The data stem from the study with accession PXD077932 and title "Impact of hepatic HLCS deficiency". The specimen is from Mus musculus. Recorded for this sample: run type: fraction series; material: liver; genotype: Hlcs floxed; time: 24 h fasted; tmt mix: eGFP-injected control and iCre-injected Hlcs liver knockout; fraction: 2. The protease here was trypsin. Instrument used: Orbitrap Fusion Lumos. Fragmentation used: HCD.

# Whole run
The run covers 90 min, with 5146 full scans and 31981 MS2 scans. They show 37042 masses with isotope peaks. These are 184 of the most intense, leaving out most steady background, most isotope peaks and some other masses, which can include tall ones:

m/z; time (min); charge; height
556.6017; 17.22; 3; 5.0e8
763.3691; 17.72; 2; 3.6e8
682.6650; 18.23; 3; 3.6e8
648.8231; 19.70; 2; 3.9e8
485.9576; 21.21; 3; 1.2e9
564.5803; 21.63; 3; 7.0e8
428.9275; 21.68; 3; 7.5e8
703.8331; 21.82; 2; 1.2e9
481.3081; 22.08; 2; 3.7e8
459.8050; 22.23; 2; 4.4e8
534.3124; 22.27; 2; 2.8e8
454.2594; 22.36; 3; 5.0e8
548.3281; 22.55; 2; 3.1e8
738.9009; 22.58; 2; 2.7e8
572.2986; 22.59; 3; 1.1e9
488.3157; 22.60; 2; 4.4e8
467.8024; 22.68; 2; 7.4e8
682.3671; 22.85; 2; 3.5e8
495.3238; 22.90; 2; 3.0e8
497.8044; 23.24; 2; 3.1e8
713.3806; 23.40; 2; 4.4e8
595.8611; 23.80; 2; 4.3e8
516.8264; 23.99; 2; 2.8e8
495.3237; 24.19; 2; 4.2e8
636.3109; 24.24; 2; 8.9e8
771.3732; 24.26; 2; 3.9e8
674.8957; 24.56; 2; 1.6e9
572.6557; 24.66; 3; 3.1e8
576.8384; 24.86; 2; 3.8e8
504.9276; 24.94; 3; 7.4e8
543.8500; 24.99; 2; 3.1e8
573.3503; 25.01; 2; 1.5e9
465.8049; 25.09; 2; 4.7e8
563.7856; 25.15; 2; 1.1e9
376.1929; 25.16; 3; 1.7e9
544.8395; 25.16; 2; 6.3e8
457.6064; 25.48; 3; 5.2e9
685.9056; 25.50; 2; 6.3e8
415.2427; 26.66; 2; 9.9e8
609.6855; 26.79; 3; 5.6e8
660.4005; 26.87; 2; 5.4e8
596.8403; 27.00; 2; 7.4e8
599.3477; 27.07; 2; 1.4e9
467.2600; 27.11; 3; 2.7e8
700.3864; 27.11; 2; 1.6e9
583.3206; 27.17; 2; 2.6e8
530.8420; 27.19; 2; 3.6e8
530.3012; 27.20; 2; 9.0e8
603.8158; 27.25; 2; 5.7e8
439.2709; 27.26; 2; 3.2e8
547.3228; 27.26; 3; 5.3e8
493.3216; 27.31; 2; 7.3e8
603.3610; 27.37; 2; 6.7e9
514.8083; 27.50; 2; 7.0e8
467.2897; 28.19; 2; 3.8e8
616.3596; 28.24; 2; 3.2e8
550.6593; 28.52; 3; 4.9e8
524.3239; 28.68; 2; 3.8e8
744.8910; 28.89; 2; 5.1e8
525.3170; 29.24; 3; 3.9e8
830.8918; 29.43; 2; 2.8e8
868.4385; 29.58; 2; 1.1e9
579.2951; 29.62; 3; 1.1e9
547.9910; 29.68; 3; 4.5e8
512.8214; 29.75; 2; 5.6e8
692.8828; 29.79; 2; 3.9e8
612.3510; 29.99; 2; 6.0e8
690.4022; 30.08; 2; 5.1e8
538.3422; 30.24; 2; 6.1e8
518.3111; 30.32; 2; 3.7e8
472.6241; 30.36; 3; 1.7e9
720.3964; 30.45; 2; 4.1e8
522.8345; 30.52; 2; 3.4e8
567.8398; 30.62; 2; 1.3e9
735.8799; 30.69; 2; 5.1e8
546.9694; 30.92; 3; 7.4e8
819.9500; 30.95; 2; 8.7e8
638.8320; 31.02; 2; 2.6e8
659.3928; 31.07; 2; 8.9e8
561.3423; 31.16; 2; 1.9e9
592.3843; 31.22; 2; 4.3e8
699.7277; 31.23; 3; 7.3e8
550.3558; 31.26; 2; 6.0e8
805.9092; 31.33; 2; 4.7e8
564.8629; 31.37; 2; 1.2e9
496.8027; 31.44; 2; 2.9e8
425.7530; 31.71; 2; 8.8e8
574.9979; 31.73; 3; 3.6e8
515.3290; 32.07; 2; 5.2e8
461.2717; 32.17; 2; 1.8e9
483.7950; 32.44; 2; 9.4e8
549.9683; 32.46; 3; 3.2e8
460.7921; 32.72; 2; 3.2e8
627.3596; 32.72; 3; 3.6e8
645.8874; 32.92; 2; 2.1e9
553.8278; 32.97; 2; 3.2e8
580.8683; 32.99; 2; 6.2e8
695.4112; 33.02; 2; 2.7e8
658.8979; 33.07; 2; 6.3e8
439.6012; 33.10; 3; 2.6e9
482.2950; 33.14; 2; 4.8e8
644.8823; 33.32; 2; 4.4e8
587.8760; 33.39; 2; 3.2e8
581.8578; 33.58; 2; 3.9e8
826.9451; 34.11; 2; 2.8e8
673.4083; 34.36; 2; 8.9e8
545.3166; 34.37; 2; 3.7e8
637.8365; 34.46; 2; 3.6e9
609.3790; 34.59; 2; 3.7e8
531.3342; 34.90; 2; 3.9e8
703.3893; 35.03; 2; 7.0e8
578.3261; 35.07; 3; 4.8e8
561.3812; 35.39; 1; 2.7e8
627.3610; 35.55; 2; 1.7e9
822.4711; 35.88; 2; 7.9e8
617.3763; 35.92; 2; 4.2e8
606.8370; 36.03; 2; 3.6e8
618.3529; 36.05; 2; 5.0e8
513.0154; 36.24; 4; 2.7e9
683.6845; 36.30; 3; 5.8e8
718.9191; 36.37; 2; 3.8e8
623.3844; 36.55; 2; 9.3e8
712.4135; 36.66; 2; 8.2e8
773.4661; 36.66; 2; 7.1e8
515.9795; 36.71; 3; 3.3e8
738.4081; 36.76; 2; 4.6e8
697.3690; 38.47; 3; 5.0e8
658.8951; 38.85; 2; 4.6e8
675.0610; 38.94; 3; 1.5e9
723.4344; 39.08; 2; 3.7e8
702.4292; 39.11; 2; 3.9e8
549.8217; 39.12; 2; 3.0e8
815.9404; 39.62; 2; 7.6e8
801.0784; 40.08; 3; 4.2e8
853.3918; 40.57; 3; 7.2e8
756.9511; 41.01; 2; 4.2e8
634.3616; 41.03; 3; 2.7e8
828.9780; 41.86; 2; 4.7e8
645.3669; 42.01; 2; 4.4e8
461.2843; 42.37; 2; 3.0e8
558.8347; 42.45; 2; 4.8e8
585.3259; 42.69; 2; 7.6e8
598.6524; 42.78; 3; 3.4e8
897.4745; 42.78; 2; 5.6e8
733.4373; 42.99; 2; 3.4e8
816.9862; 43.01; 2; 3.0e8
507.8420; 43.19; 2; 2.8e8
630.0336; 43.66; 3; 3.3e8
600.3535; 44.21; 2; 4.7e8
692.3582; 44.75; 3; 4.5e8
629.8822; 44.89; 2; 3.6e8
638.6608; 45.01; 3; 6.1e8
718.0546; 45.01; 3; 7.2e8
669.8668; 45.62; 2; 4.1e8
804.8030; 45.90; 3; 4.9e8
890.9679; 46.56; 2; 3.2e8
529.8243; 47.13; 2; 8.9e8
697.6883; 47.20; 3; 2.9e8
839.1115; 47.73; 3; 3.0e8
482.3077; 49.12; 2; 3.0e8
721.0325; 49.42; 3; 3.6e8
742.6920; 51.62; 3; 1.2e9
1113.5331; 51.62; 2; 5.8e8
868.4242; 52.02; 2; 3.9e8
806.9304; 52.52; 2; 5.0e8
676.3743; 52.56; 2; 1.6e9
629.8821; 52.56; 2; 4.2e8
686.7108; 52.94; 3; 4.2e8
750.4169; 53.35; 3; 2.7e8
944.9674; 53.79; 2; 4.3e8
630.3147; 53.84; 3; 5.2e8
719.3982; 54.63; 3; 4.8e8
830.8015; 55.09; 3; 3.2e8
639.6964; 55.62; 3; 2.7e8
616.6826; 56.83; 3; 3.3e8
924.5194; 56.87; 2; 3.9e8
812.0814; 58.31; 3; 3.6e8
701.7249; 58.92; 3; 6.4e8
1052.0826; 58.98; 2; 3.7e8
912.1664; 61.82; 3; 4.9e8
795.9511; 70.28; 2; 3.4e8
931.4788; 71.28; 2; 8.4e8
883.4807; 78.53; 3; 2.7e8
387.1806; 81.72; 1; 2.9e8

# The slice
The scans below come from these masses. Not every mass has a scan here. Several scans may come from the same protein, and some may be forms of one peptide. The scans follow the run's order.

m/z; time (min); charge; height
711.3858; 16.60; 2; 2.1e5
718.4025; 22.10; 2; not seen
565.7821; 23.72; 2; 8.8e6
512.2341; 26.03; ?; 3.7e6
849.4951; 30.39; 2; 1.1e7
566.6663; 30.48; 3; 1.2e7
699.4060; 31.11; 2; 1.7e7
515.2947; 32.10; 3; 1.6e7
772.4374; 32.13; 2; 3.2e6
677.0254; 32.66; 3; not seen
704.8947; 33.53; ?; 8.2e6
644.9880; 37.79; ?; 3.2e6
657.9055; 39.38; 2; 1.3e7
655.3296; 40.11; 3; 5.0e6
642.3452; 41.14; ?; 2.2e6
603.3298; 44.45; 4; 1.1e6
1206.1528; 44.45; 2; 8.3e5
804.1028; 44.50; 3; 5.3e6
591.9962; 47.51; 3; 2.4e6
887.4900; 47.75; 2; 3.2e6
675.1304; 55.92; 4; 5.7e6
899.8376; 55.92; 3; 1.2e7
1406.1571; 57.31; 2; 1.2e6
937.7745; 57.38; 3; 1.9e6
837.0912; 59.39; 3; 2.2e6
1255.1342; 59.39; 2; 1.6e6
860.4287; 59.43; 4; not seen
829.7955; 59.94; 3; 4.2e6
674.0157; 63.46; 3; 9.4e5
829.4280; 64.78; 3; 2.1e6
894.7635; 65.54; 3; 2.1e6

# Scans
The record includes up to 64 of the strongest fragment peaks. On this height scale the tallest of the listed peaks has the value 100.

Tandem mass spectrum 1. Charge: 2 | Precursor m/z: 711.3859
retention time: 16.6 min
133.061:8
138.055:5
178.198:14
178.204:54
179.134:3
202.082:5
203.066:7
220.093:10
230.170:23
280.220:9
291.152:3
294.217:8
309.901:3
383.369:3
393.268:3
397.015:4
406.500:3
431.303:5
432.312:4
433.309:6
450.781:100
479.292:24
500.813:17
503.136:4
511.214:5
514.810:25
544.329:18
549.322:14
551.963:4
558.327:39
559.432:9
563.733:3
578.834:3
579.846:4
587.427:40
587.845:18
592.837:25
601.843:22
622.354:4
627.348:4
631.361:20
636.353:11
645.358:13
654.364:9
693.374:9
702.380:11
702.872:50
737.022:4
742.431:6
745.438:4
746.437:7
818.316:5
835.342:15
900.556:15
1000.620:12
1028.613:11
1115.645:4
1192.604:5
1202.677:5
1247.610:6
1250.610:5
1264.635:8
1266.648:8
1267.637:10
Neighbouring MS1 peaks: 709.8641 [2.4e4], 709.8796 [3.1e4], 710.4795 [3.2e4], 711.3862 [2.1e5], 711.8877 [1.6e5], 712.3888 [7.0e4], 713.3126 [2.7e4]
Proposed sequence: (tmt)-K(tmt)PTDGASSSN (0.99)
Peaks accounted for: {"y(1)": 133.06, "y(2)-H2O": 202.08, "y(2)-NH3": 203.07, "y(2)": 220.09, "intact tag": 230.17, "b(5)²⁺": 479.29, "b(6)²⁺": 514.81, "b(7)-H2O²⁺": 549.32, "b(7)²⁺": 558.33, "a(1)": 559.43, "b(1)": 587.43, "b(8)-H2O²⁺": 592.84, "b(8)²⁺": 601.84, "b(9)-H2O²⁺": 636.35, "b(9)²⁺": 645.36, "precursor-H2O²⁺": 702.38, "precursor-NH3²⁺": 702.87, "y(9)-NH3": 818.32, "y(9)": 835.34, "b(4)": 900.56, "a(6)": 1000.62, "b(6)": 1028.61, "b(7)": 1115.65, "b(8)": 1202.68}

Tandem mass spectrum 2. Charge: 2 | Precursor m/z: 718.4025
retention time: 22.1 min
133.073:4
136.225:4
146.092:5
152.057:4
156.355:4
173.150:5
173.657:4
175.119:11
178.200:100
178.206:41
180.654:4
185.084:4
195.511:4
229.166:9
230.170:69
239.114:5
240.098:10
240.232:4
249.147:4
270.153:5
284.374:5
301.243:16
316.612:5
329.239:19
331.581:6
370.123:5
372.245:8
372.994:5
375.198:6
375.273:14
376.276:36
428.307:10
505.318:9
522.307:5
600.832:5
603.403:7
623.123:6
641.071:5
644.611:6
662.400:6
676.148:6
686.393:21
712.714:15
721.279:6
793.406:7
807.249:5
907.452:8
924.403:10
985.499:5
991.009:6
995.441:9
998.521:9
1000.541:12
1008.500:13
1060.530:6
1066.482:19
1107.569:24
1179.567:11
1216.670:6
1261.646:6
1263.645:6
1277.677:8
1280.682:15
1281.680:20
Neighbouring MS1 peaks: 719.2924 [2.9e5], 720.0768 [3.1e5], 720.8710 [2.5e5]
Proposed sequence: (tmt)-VVTNC(cam)QEK(tmt) (0.99)
Peaks accounted for: {"intact tag": 230.17, "a(1)": 301.24, "b(1)": 329.24, "y(1)": 376.28, "b(2)": 428.31, "y(2)": 505.32, "y(4)": 793.41, "y(5)": 907.45, "y(6)": 1008.50, "b(7)": 1060.53, "y(7)": 1107.57}

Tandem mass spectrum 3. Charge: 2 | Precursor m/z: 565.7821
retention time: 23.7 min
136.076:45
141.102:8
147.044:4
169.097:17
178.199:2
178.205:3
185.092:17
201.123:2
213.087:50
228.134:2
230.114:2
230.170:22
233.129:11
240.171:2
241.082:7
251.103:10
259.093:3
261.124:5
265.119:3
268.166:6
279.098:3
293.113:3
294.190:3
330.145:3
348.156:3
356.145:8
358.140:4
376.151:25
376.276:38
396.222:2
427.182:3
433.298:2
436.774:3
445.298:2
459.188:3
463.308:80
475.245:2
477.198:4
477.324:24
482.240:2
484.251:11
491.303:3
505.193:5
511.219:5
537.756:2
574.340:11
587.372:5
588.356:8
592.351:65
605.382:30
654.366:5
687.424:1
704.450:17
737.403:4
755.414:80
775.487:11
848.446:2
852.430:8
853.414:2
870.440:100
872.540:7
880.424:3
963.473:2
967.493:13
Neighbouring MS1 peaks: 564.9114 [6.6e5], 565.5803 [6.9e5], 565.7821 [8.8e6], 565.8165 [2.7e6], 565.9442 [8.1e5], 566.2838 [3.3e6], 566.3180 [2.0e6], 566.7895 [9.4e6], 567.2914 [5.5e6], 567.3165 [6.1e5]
Proposed sequence: YPDYESK(tmt) (0.99)
Peaks accounted for: {"imm. Y": 136.08, "int PD-CO": 185.09, "int PD": 213.09, "intact tag": 230.17, "a(2)": 233.13, "int DY-CO": 251.10, "b(2)": 261.12, "int YE-CO": 265.12, "int DY": 279.10, "int YE": 293.11, "a(3)": 348.16, "b(3)-H2O": 358.14, "b(3)": 376.15, "y(1)": 376.28, "y(2)-H2O": 445.30, "y(2)": 463.31, "y(6)-H2O²⁺": 475.25, "y(6)²⁺": 484.25, "int PDYE": 505.19, "y(3)-H2O": 574.34, "y(3)": 592.35, "y(4)-H2O": 737.40, "y(4)": 755.41, "y(5)-H2O": 852.43, "y(5)-NH3": 853.41, "y(5)": 870.44, "y(6)": 967.49}

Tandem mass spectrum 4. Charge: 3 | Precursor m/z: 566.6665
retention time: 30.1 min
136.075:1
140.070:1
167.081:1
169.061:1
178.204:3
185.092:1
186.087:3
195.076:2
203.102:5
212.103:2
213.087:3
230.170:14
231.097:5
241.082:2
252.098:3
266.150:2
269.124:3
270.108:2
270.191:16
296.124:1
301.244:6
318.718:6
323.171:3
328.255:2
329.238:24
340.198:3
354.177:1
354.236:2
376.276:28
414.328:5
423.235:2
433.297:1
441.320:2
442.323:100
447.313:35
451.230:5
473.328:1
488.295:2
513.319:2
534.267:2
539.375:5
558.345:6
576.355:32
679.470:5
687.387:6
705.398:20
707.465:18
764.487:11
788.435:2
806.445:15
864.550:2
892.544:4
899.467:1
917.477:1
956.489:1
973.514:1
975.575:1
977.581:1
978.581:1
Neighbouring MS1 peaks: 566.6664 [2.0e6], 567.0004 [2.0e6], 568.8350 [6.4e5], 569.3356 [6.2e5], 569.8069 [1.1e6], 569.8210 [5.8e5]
Proposed sequence: (tmt)-VIPPAGQTEEAK(tmt) (0.99)
Peaks accounted for: {"int GQ": 186.09, "int TE-CO": 203.10, "int TE-H2O": 213.09, "intact tag": 230.17, "int TE": 231.10, "int PPA": 266.15, "a(1)": 301.24, "int PPAG": 323.17, "b(1)": 329.24, "int PAGQ": 354.18, "y(1)": 376.28, "a(2)": 414.33, "b(2)": 442.32, "y(2)": 447.31, "int PPAGQ": 451.23, "b(3)": 539.38, "y(3)-H2O": 558.35, "y(3)": 576.36, "a(5)": 679.47, "y(4)-H2O": 687.39, "y(4)": 705.40, "b(5)": 707.47, "b(6)": 764.49, "y(5)-H2O": 788.44, "y(5)": 806.45, "a(7)": 864.55, "b(7)": 892.54, "y(6)-NH3": 917.48, "y(7)-H2O": 973.51, "b(8)-H2O": 975.58}

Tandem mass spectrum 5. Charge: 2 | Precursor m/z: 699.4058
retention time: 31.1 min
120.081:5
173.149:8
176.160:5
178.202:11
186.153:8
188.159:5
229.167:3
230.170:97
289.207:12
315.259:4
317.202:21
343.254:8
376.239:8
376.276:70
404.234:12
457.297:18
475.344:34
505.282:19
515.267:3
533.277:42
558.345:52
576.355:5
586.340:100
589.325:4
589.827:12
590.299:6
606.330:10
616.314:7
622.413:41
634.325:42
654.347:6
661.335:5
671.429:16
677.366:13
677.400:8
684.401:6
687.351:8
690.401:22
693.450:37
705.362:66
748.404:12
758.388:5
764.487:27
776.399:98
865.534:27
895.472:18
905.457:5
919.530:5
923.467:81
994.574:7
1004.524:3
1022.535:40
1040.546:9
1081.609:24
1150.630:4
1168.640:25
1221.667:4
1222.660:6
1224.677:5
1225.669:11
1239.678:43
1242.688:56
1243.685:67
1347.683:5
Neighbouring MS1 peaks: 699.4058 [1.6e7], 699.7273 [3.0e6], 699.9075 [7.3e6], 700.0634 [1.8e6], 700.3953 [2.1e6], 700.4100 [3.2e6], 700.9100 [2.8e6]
Proposed sequence: (tmt)-SSETAAFVK(tmt) (0.99)
Peaks accounted for: {"imm. F": 120.08, "intact tag": 230.17, "a(1)": 289.21, "b(1)": 317.20, "a(2)": 376.24, "y(1)": 376.28, "b(2)": 404.23, "y(2)": 475.34, "a(3)": 505.28, "b(3)-H2O": 515.27, "b(3)": 533.28, "a(4)": 606.33, "b(4)-H2O": 616.31, "y(3)": 622.41, "b(4)": 634.33, "a(5)": 677.37, "b(5)-H2O": 687.35, "precursor-H2O²⁺": 690.40, "y(4)": 693.45, "b(5)": 705.36, "a(6)": 748.40, "b(6)-H2O": 758.39, "y(5)": 764.49, "b(6)": 776.40, "y(6)": 865.53, "a(7)": 895.47, "b(7)-H2O": 905.46, "b(7)": 923.47, "y(7)": 994.57, "b(8)-H2O": 1004.52, "b(8)": 1022.54, "y(8)": 1081.61}
Likely interfering peptide: (tmt)-YK(tmt)PESDELTAEK(tmt)/3 at m/z 699.73, with y(3) 576.36, y(4) 677.40, y(6) 919.53, y(10) 1347.68

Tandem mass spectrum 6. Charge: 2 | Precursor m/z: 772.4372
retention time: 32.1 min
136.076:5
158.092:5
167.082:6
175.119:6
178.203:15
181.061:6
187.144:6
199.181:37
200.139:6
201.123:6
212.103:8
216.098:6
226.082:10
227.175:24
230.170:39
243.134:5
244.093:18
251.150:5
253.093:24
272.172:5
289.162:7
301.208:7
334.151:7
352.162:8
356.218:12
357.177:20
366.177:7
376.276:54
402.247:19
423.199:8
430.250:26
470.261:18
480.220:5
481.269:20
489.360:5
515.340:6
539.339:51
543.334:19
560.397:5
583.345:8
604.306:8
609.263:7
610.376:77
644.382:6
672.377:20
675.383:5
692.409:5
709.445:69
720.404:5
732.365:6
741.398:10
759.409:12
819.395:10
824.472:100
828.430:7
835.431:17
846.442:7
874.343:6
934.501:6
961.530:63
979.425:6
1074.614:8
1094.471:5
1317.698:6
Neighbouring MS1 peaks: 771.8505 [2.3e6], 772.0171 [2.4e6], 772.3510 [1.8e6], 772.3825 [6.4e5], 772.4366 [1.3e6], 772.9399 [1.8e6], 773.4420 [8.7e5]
Proposed sequence: IIENLHDVAYK(tmt) (0.99)
Peaks accounted for: {"imm. Y": 136.08, "a(2)": 199.18, "int EN-CO": 216.10, "int EN-H2O": 226.08, "b(2)": 227.18, "intact tag": 230.17, "int IE": 243.13, "int EN": 244.09, "int LH": 251.15, "int HD": 253.09, "int HDV": 352.16, "b(3)": 356.22, "int IEN": 357.18, "int LHD": 366.18, "y(1)": 376.28, "int HDVA": 423.20, "b(4)": 470.26, "int NLHD": 480.22, "y(6)²⁺": 481.27, "y(2)": 539.34, "b(5)": 583.35, "y(3)": 610.38, "a(6)": 692.41, "y(4)": 709.45, "b(6)": 720.40, "y(5)": 824.47, "b(7)": 835.43, "b(8)": 934.50, "y(6)": 961.53, "y(7)": 1074.61, "y(9)": 1317.70}

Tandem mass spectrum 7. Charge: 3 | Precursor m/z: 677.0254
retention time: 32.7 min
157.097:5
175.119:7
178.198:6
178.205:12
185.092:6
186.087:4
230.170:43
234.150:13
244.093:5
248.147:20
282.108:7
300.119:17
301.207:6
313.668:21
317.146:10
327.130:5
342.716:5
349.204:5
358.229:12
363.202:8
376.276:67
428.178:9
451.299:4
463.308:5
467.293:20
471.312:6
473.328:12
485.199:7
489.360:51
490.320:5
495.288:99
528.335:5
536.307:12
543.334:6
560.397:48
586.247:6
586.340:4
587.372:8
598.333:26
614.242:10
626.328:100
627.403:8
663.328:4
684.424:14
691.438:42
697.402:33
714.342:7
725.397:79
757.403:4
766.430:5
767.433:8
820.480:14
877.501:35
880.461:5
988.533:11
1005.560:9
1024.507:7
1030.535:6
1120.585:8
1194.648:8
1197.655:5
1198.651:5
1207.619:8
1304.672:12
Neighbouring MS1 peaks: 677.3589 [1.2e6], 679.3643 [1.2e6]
Proposed sequence: (tmt)-AGHMVPSDQGEMALK(tmt) (0.99)
Peaks accounted for: {"int PS-CO": 157.10, "int PS": 185.09, "int QG": 186.09, "intact tag": 230.17, "int DQ": 244.09, "b(3)²⁺": 248.15, "int PSD-H2O": 282.11, "int PSD": 300.12, "b(1)": 301.21, "b(4)²⁺": 313.67, "b(2)": 358.23, "b(5)²⁺": 363.20, "y(1)": 376.28, "int PSDQ": 428.18, "a(3)": 467.29, "int PSDQG": 485.20, "y(2)": 489.36, "b(3)": 495.29, "y(3)": 560.40, "a(4)": 598.33, "int PSDQGE": 614.24, "b(4)": 626.33, "y(4)": 691.44, "a(5)": 697.40, "b(5)": 725.40, "y(5)": 820.48, "y(6)": 877.50, "y(7)-NH3": 988.53, "y(7)": 1005.56, "b(8)": 1024.51, "y(8)": 1120.59, "y(9)": 1207.62, "y(10)": 1304.67}

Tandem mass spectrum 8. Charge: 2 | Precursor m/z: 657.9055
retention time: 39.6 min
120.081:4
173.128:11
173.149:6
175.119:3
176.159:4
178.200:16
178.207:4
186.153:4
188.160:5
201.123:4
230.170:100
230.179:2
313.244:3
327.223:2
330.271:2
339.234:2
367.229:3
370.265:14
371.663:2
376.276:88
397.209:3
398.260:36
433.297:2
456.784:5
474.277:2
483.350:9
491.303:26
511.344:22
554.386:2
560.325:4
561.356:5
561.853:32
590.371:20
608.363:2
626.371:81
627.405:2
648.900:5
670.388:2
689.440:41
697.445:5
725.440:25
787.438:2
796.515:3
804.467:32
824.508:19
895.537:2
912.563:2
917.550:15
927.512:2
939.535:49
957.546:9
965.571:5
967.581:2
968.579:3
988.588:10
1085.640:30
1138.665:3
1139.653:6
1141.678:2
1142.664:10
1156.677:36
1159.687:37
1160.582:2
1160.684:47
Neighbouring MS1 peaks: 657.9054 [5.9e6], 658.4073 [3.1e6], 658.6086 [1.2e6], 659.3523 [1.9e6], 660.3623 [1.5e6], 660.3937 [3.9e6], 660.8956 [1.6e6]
Proposed sequence: (tmt)-PAIDVVDK(tmt) (0.99)
Peaks accounted for: {"intact tag": 230.17, "b(1)": 327.22, "a(2)": 370.27, "y(1)": 376.28, "b(2)": 398.26, "y(2)-NH3": 474.28, "a(3)": 483.35, "y(2)": 491.30, "b(3)": 511.34, "y(3)": 590.37, "b(4)-H2O": 608.36, "b(4)": 626.37, "precursor-H2O²⁺": 648.90, "y(4)": 689.44, "a(5)": 697.45, "b(5)": 725.44, "y(5)-NH3": 787.44, "a(6)": 796.52, "y(5)": 804.47, "b(6)": 824.51, "y(6)": 917.55, "b(7)": 939.54, "y(7)": 988.59}

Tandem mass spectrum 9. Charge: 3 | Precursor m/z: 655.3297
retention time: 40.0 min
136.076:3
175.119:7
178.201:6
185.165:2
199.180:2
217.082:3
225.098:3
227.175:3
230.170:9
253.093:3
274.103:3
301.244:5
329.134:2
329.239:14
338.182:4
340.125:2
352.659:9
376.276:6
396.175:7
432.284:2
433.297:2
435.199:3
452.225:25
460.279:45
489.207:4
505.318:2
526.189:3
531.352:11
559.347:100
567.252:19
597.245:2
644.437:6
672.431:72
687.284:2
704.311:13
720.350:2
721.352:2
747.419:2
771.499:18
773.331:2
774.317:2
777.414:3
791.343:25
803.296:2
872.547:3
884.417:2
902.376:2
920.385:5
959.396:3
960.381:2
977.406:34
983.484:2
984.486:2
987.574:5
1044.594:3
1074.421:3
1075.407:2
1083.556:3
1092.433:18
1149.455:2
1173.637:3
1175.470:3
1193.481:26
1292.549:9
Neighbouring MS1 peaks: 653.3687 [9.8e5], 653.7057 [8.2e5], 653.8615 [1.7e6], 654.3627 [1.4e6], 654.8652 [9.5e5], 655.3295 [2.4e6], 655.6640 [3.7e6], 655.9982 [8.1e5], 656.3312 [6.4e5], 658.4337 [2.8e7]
Proposed sequence: (tmt)-VMVIVTDGESHDNYR (0.99)
Peaks accounted for: {"imm. Y": 136.08, "y(1)": 175.12, "int TD": 217.08, "int SH": 225.10, "intact tag": 230.17, "int HD": 253.09, "int TDG": 274.10, "a(1)": 301.24, "b(1)": 329.24, "y(2)": 338.18, "int SHD": 340.13, "y(5)²⁺": 352.66, "y(6)²⁺": 396.18, "a(2)": 432.28, "y(3)-NH3": 435.20, "y(3)": 452.23, "b(2)": 460.28, "y(8)²⁺": 489.21, "a(3)": 531.35, "b(3)": 559.35, "y(4)": 567.25, "y(10)²⁺": 597.25, "a(4)": 644.44, "b(4)": 672.43, "y(5)-NH3": 687.28, "y(5)": 704.31, "b(5)": 771.50, "y(6)-H2O": 773.33, "y(6)-NH3": 774.32, "y(6)": 791.34, "b(6)": 872.55, "y(7)-H2O": 902.38, "y(7)": 920.39, "y(8)-H2O": 959.40, "y(8)-NH3": 960.38, "y(8)": 977.41, "b(7)": 987.57, "b(8)": 1044.59, "y(9)-H2O": 1074.42, "y(9)-NH3": 1075.41, "y(9)": 1092.43, "b(9)": 1173.64, "y(10)-H2O": 1175.47, "y(10)": 1193.48, "y(11)": 1292.55}

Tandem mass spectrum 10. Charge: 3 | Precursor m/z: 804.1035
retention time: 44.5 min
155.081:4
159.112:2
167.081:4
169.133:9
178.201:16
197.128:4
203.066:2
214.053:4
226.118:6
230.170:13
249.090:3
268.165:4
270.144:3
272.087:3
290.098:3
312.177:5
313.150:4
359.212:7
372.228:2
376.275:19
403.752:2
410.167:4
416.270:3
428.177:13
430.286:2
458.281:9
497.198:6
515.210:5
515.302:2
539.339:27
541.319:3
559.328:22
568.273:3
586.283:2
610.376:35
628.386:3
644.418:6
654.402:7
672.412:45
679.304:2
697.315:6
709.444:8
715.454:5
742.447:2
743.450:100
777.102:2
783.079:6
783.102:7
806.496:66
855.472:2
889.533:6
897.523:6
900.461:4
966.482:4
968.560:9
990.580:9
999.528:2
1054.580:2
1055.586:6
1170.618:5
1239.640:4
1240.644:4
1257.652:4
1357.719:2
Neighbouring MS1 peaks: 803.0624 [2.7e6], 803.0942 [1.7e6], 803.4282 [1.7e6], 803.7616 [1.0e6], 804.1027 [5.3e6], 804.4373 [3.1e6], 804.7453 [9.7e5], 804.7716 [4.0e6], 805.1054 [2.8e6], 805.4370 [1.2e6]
Proposed sequence: (tmt)-EVTLAPGASDSVTM(ox)PVAYK(tmt) (0.99)
Peaks accounted for: {"int PG": 155.08, "int PV-CO": 169.13, "int PV": 197.13, "int SD": 203.07, "int APG": 226.12, "intact tag": 230.17, "int TM(ox)": 249.09, "int PVA": 268.17, "int SDS-H2O": 272.09, "int SDS": 290.10, "int PGAS": 313.15, "b(1)": 359.21, "y(1)": 376.28, "y(5)²⁺": 403.75, "int PGASD": 428.18, "a(2)": 430.29, "b(2)": 458.28, "int PGASDS": 515.21, "y(2)": 539.34, "b(3)-H2O": 541.32, "b(3)": 559.33, "y(3)": 610.38, "a(4)": 644.42, "b(4)-H2O": 654.40, "b(4)": 672.41, "y(4)": 709.44, "a(5)": 715.45, "b(5)": 743.45, "y(5)": 806.50, "y(6)-CH4SO": 889.53, "b(7)": 897.52, "b(8)": 968.56, "y(7)-CH4SO": 990.58, "y(7)": 1054.58, "b(9)": 1055.59, "b(10)": 1170.62, "b(11)-H2O": 1239.64, "b(11)-H2O iso1": 1240.64, "b(11)": 1257.65}

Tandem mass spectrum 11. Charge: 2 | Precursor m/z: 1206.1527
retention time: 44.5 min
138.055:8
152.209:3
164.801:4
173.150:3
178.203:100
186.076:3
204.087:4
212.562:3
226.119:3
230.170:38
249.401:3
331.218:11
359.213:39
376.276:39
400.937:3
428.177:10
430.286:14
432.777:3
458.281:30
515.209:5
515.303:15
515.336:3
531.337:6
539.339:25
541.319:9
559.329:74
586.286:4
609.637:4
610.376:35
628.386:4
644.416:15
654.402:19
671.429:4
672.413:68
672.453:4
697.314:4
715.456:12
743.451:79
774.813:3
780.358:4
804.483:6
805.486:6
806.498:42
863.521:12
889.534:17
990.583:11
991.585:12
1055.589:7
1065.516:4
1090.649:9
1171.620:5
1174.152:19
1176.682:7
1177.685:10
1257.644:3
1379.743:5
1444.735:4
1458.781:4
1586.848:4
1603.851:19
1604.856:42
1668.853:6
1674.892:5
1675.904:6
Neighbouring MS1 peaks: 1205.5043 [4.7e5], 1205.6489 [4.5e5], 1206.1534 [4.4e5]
Proposed sequence: (tmt)-EVTLAPGASDSVTM(ox)PVAYK(tmt) isolated at M+1 (0.99)
Peaks accounted for: {"int APG": 226.12, "intact tag": 230.17, "a(1)": 331.22, "b(1)": 359.21, "y(1)": 376.28, "int PGASD": 428.18, "a(2)": 430.29, "b(2)": 458.28, "int PGASDS": 515.21, "a(3)": 531.34, "y(2)": 539.34, "b(3)-H2O": 541.32, "b(3)": 559.33, "y(3)": 610.38, "a(4)": 644.42, "b(4)-H2O": 654.40, "b(4)": 672.41, "a(5)": 715.46, "b(5)": 743.45, "y(5)": 806.50, "y(6)-CH4SO": 889.53, "y(7)-CH4SO": 990.58, "y(7)-CH4SO iso1": 991.59, "b(9)": 1055.59, "y(9)-CH4SO": 1176.68, "y(9)-CH4SO iso1": 1177.69, "b(11)": 1257.64, "y(14)-CH4SO": 1603.85, "y(14)-CH4SO iso1": 1604.86, "y(15)-CH4SO": 1674.89, "y(15)-CH4SO iso1": 1675.90}

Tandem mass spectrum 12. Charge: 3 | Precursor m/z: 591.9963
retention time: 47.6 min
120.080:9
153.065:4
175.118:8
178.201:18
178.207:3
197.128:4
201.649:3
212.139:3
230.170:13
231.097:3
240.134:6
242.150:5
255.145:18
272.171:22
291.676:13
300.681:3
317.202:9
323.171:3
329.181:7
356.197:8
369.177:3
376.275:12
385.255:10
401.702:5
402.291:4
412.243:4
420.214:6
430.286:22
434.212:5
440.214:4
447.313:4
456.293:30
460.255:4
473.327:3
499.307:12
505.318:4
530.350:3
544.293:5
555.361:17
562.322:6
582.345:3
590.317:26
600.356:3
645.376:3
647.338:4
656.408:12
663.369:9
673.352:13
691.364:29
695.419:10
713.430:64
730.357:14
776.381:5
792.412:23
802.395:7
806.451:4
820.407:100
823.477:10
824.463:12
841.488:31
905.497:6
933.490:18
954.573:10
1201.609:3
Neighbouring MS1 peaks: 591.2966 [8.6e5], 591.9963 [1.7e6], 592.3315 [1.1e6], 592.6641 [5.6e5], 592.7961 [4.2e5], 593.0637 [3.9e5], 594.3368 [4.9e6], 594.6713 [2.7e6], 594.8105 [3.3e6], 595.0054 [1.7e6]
Proposed sequence: (tmt)-SLC(cam)TELQGTVAIPR (0.99)
Peaks accounted for: {"y(1)": 175.12, "intact tag": 230.17, "int TE": 231.10, "int LQ": 242.15, "y(2)-NH3": 255.15, "y(2)": 272.17, "b(1)": 317.20, "int GTVA": 329.18, "y(3)": 385.26, "a(2)": 402.29, "y(8)-H2O²⁺": 412.24, "b(2)": 430.29, "y(4)": 456.29, "y(5)": 555.36, "a(3)": 562.32, "b(3)": 590.32, "y(6)": 656.41, "a(4)": 663.37, "b(4)-H2O": 673.35, "b(4)": 691.36, "y(7)-H2O": 695.42, "y(7)": 713.43, "a(5)": 792.41, "b(5)-H2O": 802.40, "b(5)": 820.41, "y(8)-H2O": 823.48, "y(8)-NH3": 824.46, "y(8)": 841.49, "a(6)": 905.50, "b(6)": 933.49, "y(9)": 954.57, "b(9)-H2O": 1201.61}

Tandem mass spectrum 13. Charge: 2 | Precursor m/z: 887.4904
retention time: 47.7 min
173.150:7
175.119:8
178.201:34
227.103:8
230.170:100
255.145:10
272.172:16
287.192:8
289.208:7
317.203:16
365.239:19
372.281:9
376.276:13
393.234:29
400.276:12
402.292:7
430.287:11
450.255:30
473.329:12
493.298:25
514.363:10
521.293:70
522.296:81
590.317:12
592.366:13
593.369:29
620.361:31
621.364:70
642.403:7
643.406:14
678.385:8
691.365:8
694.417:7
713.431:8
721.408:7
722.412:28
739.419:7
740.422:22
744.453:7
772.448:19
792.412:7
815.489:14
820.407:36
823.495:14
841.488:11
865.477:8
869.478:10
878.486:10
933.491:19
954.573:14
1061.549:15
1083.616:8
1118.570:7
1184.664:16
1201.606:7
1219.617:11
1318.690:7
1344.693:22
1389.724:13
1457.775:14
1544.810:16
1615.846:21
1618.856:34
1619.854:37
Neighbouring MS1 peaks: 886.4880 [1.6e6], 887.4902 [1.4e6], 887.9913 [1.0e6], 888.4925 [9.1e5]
Same neutral mass as scan 12, at another charge and at about the same time. The peaks in common include scan 12's b(4), b(5), b(6), y(1), y(2), y(7), y(8) and y(9).
Proposed sequence: (tmt)-SLC(cam)TELQGTVAIPR (0.99)
Peaks accounted for: {"y(1)": 175.12, "intact tag": 230.17, "y(2)-NH3": 255.15, "y(2)": 272.17, "a(1)": 289.21, "b(1)": 317.20, "a(2)": 402.29, "b(2)": 430.29, "b(3)": 590.32, "b(4)": 691.37, "y(7)": 713.43, "a(5)": 792.41, "b(5)": 820.41, "y(8)": 841.49, "precursor-H2O²⁺": 878.49, "b(6)": 933.49, "y(9)": 954.57, "b(7)": 1061.55, "y(10)": 1083.62, "b(8)": 1118.57, "y(11)": 1184.66, "b(9)-H2O": 1201.61, "b(9)": 1219.62, "b(10)": 1318.69, "y(12)": 1344.69, "b(11)": 1389.72, "y(13)": 1457.78}

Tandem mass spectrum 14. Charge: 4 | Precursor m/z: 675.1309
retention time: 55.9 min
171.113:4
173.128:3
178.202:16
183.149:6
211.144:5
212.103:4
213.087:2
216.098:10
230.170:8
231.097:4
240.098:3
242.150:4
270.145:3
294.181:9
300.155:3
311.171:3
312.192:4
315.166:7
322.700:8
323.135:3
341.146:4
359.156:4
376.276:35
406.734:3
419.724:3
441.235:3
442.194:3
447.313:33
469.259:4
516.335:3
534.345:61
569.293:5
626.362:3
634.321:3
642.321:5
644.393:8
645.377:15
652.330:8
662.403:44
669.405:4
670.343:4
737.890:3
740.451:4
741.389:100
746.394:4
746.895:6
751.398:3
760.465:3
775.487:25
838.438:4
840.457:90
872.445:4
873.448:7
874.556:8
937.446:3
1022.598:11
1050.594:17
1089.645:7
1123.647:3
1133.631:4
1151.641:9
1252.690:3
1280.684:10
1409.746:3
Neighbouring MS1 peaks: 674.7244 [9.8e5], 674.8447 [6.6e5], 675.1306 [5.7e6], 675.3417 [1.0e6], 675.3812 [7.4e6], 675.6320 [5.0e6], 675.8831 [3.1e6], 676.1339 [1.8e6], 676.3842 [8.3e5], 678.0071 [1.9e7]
Proposed sequence: VALRGEDVPLTEQTVSQVLQSAK(tmt) (0.99)
Peaks accounted for: {"b(2)": 171.11, "int PL-CO": 183.15, "int PL": 211.14, "int TE-H2O": 213.09, "int SQ": 216.10, "intact tag": 230.17, "int TE": 231.10, "int LQ": 242.15, "int PLT-H2O": 294.18, "int PLT": 312.19, "int VSQ": 315.17, "y(4)-H2O²⁺": 322.70, "int TEQ-H2O": 341.15, "int TEQ": 359.16, "y(1)": 376.28, "int PLTE": 441.24, "y(2)": 447.31, "b(9)²⁺": 469.26, "y(3)-H2O": 516.34, "y(3)": 534.35, "int PLTEQ": 569.29, "b(6)": 626.36, "y(4)-H2O": 644.39, "y(4)": 662.40, "int PLTEQT": 670.34, "b(7)": 741.39, "b(14)-H2O²⁺": 746.39, "b(14)-H2O²⁺ iso1": 746.90, "y(5)": 775.49, "b(8)": 840.46, "y(6)": 874.56, "a(10)": 1022.60, "b(10)": 1050.59, "y(8)": 1089.65, "a(11)": 1123.65, "b(11)-H2O": 1133.63, "b(11)": 1151.64, "a(12)": 1252.69, "b(12)": 1280.68}

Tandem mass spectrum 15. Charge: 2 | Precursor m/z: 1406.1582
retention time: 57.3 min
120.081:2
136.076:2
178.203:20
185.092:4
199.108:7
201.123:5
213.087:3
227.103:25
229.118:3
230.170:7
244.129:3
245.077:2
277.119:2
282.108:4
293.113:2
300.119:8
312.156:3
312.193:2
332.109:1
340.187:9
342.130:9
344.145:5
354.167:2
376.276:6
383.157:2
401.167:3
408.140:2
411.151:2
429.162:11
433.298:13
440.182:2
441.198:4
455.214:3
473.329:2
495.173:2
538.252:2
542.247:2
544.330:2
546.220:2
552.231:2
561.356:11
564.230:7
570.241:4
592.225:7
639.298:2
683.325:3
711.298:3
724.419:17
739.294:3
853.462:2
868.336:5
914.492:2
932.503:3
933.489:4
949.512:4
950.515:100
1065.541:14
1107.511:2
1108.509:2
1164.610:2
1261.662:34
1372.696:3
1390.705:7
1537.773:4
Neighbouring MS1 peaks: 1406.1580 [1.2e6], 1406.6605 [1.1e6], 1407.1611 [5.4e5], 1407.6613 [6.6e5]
Proposed sequence: DLDPELPSDEYFEPVDPEYQGK(tmt) (0.99)
Peaks accounted for: {"imm. F": 120.08, "imm. Y": 136.08, "int PS": 185.09, "int PE-CO": 199.11, "a(2)": 201.12, "int DP": 213.09, "int PE": 227.10, "b(2)": 229.12, "intact tag": 230.17, "int DE": 245.08, "int FE": 277.12, "int PSD-H2O": 282.11, "int EY": 293.11, "int PSD": 300.12, "int PVD": 312.16, "int SDE": 332.11, "int PEL": 340.19, "int DPE": 342.13, "b(3)": 344.15, "y(1)": 376.28, "int DEY": 408.14, "int PSDE": 429.16, "y(2)": 433.30, "int EYF": 440.18, "b(4)": 441.20, "int LDPE": 455.21, "int SDEY": 495.17, "int PVDPE": 538.25, "a(5)": 542.25, "y(3)-NH3": 544.33, "b(5)-H2O": 552.23, "y(3)": 561.36, "b(5)": 570.24, "int PSDEY": 592.23, "int PELPSD": 639.30, "b(6)": 683.33, "y(4)": 724.42, "int PSDEYF": 739.29, "y(5)": 853.46, "y(6)-H2O": 932.50, "y(6)-NH3": 933.49, "y(6)": 950.52, "y(7)": 1065.54, "y(8)": 1164.61, "y(9)": 1261.66, "y(10)-H2O": 1372.70, "y(10)": 1390.71, "y(11)": 1537.77}

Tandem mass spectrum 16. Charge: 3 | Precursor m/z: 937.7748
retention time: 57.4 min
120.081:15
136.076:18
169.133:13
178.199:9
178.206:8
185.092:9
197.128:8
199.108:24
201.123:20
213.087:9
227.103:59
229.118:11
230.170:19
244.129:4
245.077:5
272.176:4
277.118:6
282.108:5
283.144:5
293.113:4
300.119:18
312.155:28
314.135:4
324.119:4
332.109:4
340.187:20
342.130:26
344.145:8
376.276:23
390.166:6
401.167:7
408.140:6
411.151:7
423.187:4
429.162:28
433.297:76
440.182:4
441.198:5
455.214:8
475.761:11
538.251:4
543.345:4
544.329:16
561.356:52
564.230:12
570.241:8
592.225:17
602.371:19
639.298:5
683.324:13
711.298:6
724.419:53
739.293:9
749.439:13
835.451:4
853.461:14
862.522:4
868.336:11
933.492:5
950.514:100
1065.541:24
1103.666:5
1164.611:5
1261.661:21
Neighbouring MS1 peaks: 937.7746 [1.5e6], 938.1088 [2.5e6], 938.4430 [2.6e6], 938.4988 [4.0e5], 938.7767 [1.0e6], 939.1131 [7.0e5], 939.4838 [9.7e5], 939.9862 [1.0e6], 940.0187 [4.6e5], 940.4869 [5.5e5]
The same neutral mass as scan 15, in a different charge state and at about the same time. The peaks in common include scan 15's y(2), y(3), y(4), y(5), y(6), y(7), y(8) and y(9).
Proposed sequence: DLDPELPSDEYFEPVDPEYQGK(tmt) (0.99)
Peaks accounted for: {"imm. F": 120.08, "imm. Y": 136.08, "int PV-CO": 169.13, "int PS": 185.09, "int PV": 197.13, "int PE-CO": 199.11, "a(2)": 201.12, "int DP": 213.09, "int PE": 227.10, "b(2)": 229.12, "intact tag": 230.17, "int DE": 245.08, "int FE": 277.12, "int PSD-H2O": 282.11, "int EY": 293.11, "int PSD": 300.12, "int PVD": 312.16, "int DPE-H2O": 324.12, "int SDE": 332.11, "int PEL": 340.19, "int DPE": 342.13, "b(3)": 344.15, "y(1)": 376.28, "int PEY": 390.17, "int DEY": 408.14, "b(4)-H2O": 423.19, "int PSDE": 429.16, "y(2)": 433.30, "int EYF": 440.18, "b(4)": 441.20, "int LDPE": 455.21, "y(6)²⁺": 475.76, "int PVDPE": 538.25, "y(3)-H2O": 543.35, "y(3)-NH3": 544.33, "y(3)": 561.36, "b(5)": 570.24, "int PSDEY": 592.23, "int PELPSD": 639.30, "b(6)": 683.32, "y(4)": 724.42, "int PSDEYF": 739.29, "y(5)-H2O": 835.45, "y(5)": 853.46, "y(6)-NH3": 933.49, "y(6)": 950.51, "y(7)": 1065.54, "y(8)": 1164.61, "y(9)": 1261.66}

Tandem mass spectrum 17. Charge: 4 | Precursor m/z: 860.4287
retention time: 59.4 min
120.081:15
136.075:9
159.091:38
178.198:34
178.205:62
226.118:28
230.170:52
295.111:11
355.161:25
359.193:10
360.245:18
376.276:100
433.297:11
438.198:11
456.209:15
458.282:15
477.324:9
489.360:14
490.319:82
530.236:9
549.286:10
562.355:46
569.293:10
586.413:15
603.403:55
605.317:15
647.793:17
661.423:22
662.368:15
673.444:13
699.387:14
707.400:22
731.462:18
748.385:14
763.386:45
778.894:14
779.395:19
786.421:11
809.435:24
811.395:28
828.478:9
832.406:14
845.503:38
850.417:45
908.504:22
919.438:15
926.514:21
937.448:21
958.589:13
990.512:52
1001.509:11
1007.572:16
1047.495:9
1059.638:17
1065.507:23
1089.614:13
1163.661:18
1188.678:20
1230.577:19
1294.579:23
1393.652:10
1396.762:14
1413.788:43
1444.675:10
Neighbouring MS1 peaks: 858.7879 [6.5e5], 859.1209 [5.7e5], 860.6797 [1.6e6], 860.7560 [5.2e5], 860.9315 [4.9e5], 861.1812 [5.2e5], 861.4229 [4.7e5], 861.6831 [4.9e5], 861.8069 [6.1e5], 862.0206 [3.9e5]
Proposed sequence: (tmt)-VEM(ox)GTSSQNDVDMSWIPQETLNQINK(tmt) (0.99)
Peaks accounted for: {"imm. W": 159.09, "int PQ": 226.12, "intact tag": 230.17, "int PQE": 355.16, "y(1)": 376.28, "int PQET": 456.21, "b(2)": 458.28, "y(2)": 490.32, "int PQETL": 569.29, "y(3)": 603.40, "b(3)": 605.32, "b(5)-CH4SO": 699.39, "y(10)²⁺": 707.40, "y(4)": 731.46, "b(5)": 763.39, "b(6)-CH4SO": 786.42, "y(5)-NH3": 828.48, "b(6)-H2O": 832.41, "y(5)": 845.50, "b(6)": 850.42, "b(7)-H2O": 919.44, "b(7)": 937.45, "y(6)": 958.59, "b(8)-CH4SO": 1001.51, "b(8)-H2O": 1047.50, "y(7)": 1059.64, "b(8)": 1065.51, "y(8)": 1188.68, "b(10)-CH4SO": 1230.58, "b(10)": 1294.58, "b(11)": 1393.65, "y(10)-NH3": 1396.76, "y(10)": 1413.79, "b(12)-CH4SO": 1444.68}

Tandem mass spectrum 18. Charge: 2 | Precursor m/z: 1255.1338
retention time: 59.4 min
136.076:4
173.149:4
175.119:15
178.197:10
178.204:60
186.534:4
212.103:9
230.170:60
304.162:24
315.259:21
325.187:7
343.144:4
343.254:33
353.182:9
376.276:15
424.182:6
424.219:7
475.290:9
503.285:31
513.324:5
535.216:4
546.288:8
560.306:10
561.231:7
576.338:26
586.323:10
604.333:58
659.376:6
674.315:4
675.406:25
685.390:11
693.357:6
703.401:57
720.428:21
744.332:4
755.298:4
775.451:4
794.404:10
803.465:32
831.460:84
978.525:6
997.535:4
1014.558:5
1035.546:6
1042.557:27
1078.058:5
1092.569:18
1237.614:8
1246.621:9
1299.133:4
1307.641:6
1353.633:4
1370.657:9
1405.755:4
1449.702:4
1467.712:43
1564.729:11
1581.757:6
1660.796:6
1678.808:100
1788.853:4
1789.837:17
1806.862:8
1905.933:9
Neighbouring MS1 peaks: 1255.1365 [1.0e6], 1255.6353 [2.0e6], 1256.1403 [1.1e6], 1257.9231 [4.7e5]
Proposed sequence: (tmt)-IC(cam)TVQPNPDYGGAITFLEER (0.99)
Peaks accounted for: {"imm. Y": 136.08, "y(1)": 175.12, "int PN": 212.10, "intact tag": 230.17, "y(2)": 304.16, "a(1)": 315.26, "int VQP": 325.19, "b(1)": 343.25, "int PNPD": 424.18, "a(2)": 475.29, "b(2)": 503.29, "y(4)": 546.29, "int PDYGGA": 561.23, "a(3)": 576.34, "b(3)-H2O": 586.32, "b(3)": 604.33, "a(4)": 675.41, "b(4)-H2O": 685.39, "y(5)": 693.36, "b(4)": 703.40, "y(6)": 794.40, "a(5)": 803.47, "b(5)": 831.46, "y(8)": 978.53, "a(7)": 1014.56, "y(9)": 1035.55, "b(7)": 1042.56, "y(10)": 1092.57, "b(9)-NH3": 1237.61, "precursor-NH3²⁺": 1246.62, "y(12)-NH3": 1353.63, "y(12)": 1370.66, "y(13)-H2O": 1449.70, "y(13)": 1467.71, "y(14)-NH3": 1564.73, "y(14)": 1581.76, "y(15)-H2O": 1660.80, "y(15)": 1678.81, "y(16)-H2O": 1788.85, "y(16)-NH3": 1789.84, "y(16)": 1806.86, "y(17)": 1905.93}

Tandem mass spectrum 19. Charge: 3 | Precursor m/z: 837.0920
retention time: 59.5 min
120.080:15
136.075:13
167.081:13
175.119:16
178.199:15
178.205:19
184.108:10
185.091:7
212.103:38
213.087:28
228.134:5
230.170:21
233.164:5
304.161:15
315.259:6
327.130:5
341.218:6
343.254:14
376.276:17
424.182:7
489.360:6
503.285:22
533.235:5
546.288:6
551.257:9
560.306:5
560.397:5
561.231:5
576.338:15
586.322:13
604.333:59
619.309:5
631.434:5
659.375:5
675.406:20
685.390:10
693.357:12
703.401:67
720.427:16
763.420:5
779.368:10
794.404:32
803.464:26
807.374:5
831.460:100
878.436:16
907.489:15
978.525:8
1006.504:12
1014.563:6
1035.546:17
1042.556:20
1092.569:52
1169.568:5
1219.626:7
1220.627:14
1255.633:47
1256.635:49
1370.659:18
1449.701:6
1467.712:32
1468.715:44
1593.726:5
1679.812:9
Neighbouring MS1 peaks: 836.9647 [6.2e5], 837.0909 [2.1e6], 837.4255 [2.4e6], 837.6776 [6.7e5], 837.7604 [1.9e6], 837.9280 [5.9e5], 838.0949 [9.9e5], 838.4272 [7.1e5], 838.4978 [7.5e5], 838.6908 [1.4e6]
Same neutral mass as scan 18, in a different charge state and at about the same time. Recurring here: scan 18's y(4), y(5), y(6), y(8), y(9), y(10), y(12) and y(13).
Proposed sequence: (tmt)-IC(cam)TVQPNPDYGGAITFLEER (0.99)
Peaks accounted for: {"imm. F": 120.08, "imm. Y": 136.08, "y(1)": 175.12, "int PN-CO": 184.11, "int PD-CO": 185.09, "int PN": 212.10, "int PD": 213.09, "int VQ": 228.13, "intact tag": 230.17, "y(2)": 304.16, "a(1)": 315.26, "int NPD": 327.13, "b(1)": 343.25, "int PNPD": 424.18, "b(2)": 503.29, "y(4)": 546.29, "int PDYGGA": 561.23, "a(3)": 576.34, "b(3)-H2O": 586.32, "b(3)": 604.33, "y(11)-H2O²⁺": 619.31, "a(4)": 675.41, "b(4)-H2O": 685.39, "y(5)": 693.36, "b(4)": 703.40, "y(6)": 794.40, "a(5)": 803.46, "b(5)": 831.46, "y(7)": 907.49, "y(8)": 978.53, "a(7)": 1014.56, "y(9)": 1035.55, "b(7)": 1042.56, "y(10)": 1092.57, "y(11)": 1255.63, "y(11) iso1": 1256.64, "y(12)": 1370.66, "y(13)-H2O": 1449.70, "y(13)": 1467.71, "y(13) iso1": 1468.72}

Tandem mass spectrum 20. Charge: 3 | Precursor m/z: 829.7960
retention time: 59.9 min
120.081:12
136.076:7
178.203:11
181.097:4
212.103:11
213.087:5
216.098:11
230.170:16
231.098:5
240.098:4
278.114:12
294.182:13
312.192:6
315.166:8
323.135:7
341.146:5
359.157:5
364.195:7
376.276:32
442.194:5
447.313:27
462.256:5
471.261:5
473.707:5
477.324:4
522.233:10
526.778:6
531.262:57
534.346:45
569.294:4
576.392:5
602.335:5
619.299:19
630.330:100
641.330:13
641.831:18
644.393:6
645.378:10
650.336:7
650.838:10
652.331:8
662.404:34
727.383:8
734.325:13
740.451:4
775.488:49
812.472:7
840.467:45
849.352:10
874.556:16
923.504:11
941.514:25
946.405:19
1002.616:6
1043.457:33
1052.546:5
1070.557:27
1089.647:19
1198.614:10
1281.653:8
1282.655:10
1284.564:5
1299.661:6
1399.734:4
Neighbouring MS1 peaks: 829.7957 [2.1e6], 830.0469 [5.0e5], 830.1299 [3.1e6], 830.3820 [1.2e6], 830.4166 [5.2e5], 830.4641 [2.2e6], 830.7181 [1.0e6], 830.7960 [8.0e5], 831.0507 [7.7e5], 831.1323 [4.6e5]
Relative to scan 14, this peptide measures about 210.13 Da lighter. Recurring here: that scan's y(1), y(2), y(3), y(4), y(5), y(6) and y(8). Moved by the same mass: scan 14's b(7) to 531.26 (b(3) here), b(8) to 630.33 (b(4) here), b(10) to 840.47 (b(6) here), b(11) to 941.51 (b(7) here), b(12) to 1070.56 (b(8) here).
Proposed sequence: (tmt)-GEDVPLTEQTVSQVLQSAK(tmt) (0.99)
Peaks accounted for: {"int TE-H2O": 213.09, "int SQ": 216.10, "intact tag": 230.17, "int TE": 231.10, "int PLT-H2O": 294.18, "int PLT": 312.19, "int VSQ": 315.17, "int TEQ-H2O": 341.15, "int TEQ": 359.16, "y(1)": 376.28, "y(2)": 447.31, "b(3)": 531.26, "y(3)": 534.35, "int PLTEQ": 569.29, "a(4)": 602.34, "b(4)": 630.33, "y(4)-H2O": 644.39, "y(4)": 662.40, "b(5)": 727.38, "y(5)": 775.49, "a(6)": 812.47, "b(6)": 840.47, "y(6)": 874.56, "b(7)-H2O": 923.50, "b(7)": 941.51, "y(7)": 1002.62, "b(8)-H2O": 1052.55, "b(8)": 1070.56, "y(8)": 1089.65, "b(9)": 1198.61, "b(10)-H2O": 1281.65, "b(10)-H2O iso1": 1282.66, "b(10)": 1299.66}

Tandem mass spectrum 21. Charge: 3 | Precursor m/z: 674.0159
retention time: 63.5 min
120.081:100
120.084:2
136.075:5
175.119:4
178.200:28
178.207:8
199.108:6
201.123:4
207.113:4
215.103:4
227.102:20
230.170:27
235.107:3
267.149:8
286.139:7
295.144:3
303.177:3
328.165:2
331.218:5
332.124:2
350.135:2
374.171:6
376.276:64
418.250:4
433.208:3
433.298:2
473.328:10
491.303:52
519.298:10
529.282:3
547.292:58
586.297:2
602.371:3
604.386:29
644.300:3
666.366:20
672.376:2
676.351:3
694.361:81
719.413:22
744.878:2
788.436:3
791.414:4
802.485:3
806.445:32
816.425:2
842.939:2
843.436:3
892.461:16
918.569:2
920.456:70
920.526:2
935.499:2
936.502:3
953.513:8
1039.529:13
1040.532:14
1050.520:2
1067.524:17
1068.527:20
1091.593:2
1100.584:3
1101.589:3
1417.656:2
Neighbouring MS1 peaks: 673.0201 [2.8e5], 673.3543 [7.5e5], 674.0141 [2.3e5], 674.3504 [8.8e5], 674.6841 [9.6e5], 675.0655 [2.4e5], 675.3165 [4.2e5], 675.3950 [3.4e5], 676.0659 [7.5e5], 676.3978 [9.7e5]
Proposed sequence: (tmt)-TSEFPEFFSDLDK(tmt) (0.99)
Peaks accounted for: {"imm. F": 120.08, "int PE-CO": 199.11, "int FS-CO": 207.11, "int PE": 227.10, "intact tag": 230.17, "int FS": 235.11, "int FF-CO": 267.15, "int FF": 295.14, "b(1)": 331.22, "int FSD-H2O": 332.12, "int FSD": 350.14, "int EFP": 374.17, "y(1)": 376.28, "b(2)": 418.25, "y(2)": 491.30, "a(3)": 519.30, "b(3)-H2O": 529.28, "b(3)": 547.29, "y(3)": 604.39, "a(4)": 666.37, "b(4)-H2O": 676.35, "b(4)": 694.36, "y(4)": 719.41, "y(5)-H2O": 788.44, "b(5)": 791.41, "y(5)": 806.45, "a(6)": 892.46, "b(6)": 920.46, "y(6)-H2O": 935.50, "y(6)-H2O iso1": 936.50, "y(6)": 953.51, "a(7)": 1039.53, "a(7) iso1": 1040.53, "b(7)": 1067.52, "b(7) iso1": 1068.53, "y(7)": 1100.58, "y(7) iso1": 1101.59}

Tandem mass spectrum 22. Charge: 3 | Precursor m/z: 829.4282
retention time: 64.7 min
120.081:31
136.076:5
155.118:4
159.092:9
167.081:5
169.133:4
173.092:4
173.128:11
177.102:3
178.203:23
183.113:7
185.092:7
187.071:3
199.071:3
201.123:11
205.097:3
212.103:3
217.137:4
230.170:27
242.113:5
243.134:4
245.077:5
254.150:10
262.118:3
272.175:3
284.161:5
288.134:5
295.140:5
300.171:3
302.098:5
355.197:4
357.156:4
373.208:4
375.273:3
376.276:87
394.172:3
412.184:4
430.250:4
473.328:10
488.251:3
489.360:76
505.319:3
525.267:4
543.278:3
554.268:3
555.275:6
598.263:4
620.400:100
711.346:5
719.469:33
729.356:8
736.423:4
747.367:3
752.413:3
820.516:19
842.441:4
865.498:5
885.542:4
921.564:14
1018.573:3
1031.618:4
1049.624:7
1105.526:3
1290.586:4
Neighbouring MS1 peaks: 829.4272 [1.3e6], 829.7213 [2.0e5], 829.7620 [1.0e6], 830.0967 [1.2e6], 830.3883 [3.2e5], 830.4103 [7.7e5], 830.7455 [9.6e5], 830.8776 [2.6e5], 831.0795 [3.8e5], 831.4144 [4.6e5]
Proposed sequence: LSATSTWLEDEGFGATTVMLK(tmt) (0.99)
Peaks accounted for: {"imm. F": 120.08, "imm. W": 159.09, "int AT": 173.09, "a(2)": 173.13, "int GF-CO": 177.10, "b(2)-H2O": 183.11, "int EG": 187.07, "b(2)": 201.12, "int GF": 205.10, "intact tag": 230.17, "int LE": 243.13, "int ED": 245.08, "b(3)-H2O": 254.15, "int GFG": 262.12, "int WL-CO": 272.18, "int TW": 288.13, "int WL": 300.17, "int DEG": 302.10, "b(4)-H2O": 355.20, "b(4)": 373.21, "y(1)": 376.28, "int STWL": 488.25, "y(2)": 489.36, "b(6)-H2O": 543.28, "y(3)": 620.40, "y(4)": 719.47, "b(7)-H2O": 729.36, "b(7)": 747.37, "y(5)": 820.52, "b(8)-H2O": 842.44, "y(6)": 921.56, "y(8)-H2O": 1031.62, "y(8)": 1049.62, "b(12)": 1290.59}

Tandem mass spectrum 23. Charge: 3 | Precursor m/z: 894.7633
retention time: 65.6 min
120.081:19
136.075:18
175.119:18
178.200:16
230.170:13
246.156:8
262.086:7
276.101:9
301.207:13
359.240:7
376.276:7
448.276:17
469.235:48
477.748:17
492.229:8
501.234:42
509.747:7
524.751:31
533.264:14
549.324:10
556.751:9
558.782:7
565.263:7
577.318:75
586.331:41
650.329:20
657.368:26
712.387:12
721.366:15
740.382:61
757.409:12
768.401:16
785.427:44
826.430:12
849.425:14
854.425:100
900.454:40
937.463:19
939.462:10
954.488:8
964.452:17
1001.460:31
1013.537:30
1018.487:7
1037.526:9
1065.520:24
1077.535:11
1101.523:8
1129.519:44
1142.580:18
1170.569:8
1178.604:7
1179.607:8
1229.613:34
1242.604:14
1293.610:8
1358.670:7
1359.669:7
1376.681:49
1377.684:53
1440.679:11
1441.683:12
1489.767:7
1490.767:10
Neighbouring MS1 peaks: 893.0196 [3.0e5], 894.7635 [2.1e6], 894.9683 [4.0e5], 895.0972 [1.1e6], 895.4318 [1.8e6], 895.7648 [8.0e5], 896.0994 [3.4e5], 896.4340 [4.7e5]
Proposed sequence: (tmt)-AFEYNM(ox)QIFSELDQAGSM(ox)LAR (0.99)
Peaks accounted for: {"imm. F": 120.08, "imm. Y": 136.08, "y(1)": 175.12, "intact tag": 230.17, "y(2)": 246.16, "int NM(ox)": 262.09, "int M(ox)Q": 276.10, "b(1)": 301.21, "y(3)": 359.24, "b(2)": 448.28, "a(3)": 549.32, "b(3)": 577.32, "y(6)-CH4SO": 586.33, "y(6)": 650.33, "y(7)-CH4SO": 657.37, "a(4)": 712.39, "y(7)": 721.37, "b(4)": 740.38, "y(8)-CH4SO": 785.43, "a(5)": 826.43, "y(8)": 849.43, "b(5)": 854.43, "y(9)-CH4SO": 900.45, "b(6)-CH4SO": 937.46, "y(9)": 964.45, "b(6)": 1001.46, "y(10)-CH4SO": 1013.54, "b(7)-CH4SO": 1065.52, "y(10)": 1077.54, "a(7)": 1101.52, "b(7)": 1129.52, "y(11)-CH4SO": 1142.58, "b(8)-CH4SO": 1178.60, "b(8)-CH4SO iso1": 1179.61, "y(12)-CH4SO": 1229.61, "b(8)": 1242.60, "y(12)": 1293.61, "y(13)-CH4SO": 1376.68, "y(13)-CH4SO iso1": 1377.68, "y(13)": 1440.68, "y(13) iso1": 1441.68, "y(14)-CH4SO": 1489.77, "y(14)-CH4SO iso1": 1490.77}

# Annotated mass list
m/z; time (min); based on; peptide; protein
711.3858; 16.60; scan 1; (tmt)-K(tmt)PTDGASSSN; Nasp
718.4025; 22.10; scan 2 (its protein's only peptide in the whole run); (tmt)-VVTNC(cam)QEK(tmt); Uri1 (rests on one peptide)
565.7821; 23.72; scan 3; YPDYESK(tmt); Hyou1
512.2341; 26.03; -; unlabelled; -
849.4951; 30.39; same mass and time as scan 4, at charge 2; (tmt)-VIPPAGQTEEAK(tmt); Hyou1
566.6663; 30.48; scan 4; (tmt)-VIPPAGQTEEAK(tmt); Hyou1
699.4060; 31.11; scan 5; (tmt)-SSETAAFVK(tmt); Scpep1
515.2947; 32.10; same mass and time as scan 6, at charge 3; IIENLHDVAYK(tmt); Uqcrc2
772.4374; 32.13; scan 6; IIENLHDVAYK(tmt); Uqcrc2
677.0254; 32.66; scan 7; (tmt)-AGHMVPSDQGEMALK(tmt); Scpep1
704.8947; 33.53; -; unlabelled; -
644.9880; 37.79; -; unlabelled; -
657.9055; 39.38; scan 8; (tmt)-PAIDVVDK(tmt); Scpep1
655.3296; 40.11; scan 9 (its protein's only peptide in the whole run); (tmt)-VMVIVTDGESHDNYR; Itga1 (rests on one peptide)
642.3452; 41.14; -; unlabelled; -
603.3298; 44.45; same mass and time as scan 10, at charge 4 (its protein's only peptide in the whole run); (tmt)-EVTLAPGASDSVTM(ox)PVAYK(tmt); Tgm1 (rests on one peptide)
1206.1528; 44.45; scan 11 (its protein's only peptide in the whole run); (tmt)-EVTLAPGASDSVTM(ox)PVAYK(tmt) isolated at M+1; Tgm1 (rests on one peptide)
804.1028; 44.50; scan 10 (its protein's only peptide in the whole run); (tmt)-EVTLAPGASDSVTM(ox)PVAYK(tmt); Tgm1 (rests on one peptide)
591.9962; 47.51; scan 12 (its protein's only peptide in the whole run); (tmt)-SLC(cam)TELQGTVAIPR; Mbl1 (rests on one peptide)
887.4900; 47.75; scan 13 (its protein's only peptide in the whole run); (tmt)-SLC(cam)TELQGTVAIPR; Mbl1 (rests on one peptide)
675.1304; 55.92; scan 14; VALRGEDVPLTEQTVSQVLQSAK(tmt); Copz1
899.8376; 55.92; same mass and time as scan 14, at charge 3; VALRGEDVPLTEQTVSQVLQSAK(tmt); Copz1
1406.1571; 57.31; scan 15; DLDPELPSDEYFEPVDPEYQGK(tmt); Abca6
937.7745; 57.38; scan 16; DLDPELPSDEYFEPVDPEYQGK(tmt); Abca6
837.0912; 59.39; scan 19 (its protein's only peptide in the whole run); (tmt)-IC(cam)TVQPNPDYGGAITFLEER; Acy1 (rests on one peptide)
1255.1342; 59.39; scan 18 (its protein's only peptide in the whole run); (tmt)-IC(cam)TVQPNPDYGGAITFLEER; Acy1 (rests on one peptide)
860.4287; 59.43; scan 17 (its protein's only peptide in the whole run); (tmt)-VEM(ox)GTSSQNDVDMSWIPQETLNQINK(tmt); Ssr1 (rests on one peptide)
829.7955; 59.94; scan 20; (tmt)-GEDVPLTEQTVSQVLQSAK(tmt); Copz1
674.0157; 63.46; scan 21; (tmt)-TSEFPEFFSDLDK(tmt); Abca6
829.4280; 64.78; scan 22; LSATSTWLEDEGFGATTVMLK(tmt); Hyou1
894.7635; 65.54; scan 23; (tmt)-AFEYNM(ox)QIFSELDQAGSM(ox)LAR; Hmox2

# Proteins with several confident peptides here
- Scans 3, 4 and 22: 3 peptides of Hypoxia up-regulated protein 1 (Hyou1, Q9JKR6). These scans cover residues 531-537, 775-795 and 941-952 of its 999 residues.
- Scans 5, 7 and 8: 3 peptides of Retinoid-inducible serine carboxypeptidase (Scpep1, Q920A5). These scans cover residues 348-355, 408-416 and 429-443 of its 452 residues.
- Scans 14 and 20: 2 peptides of Coatomer subunit zeta-1 (Copz1, P61924). These scans cover residues 146-168 of its 177 residues.
- Scans 15, 16 and 21: 2 peptides of ATP-binding cassette sub-family A member 6 (Abca6, Q8K441). These scans cover residues 454-475 and 753-765 of its 1624 residues.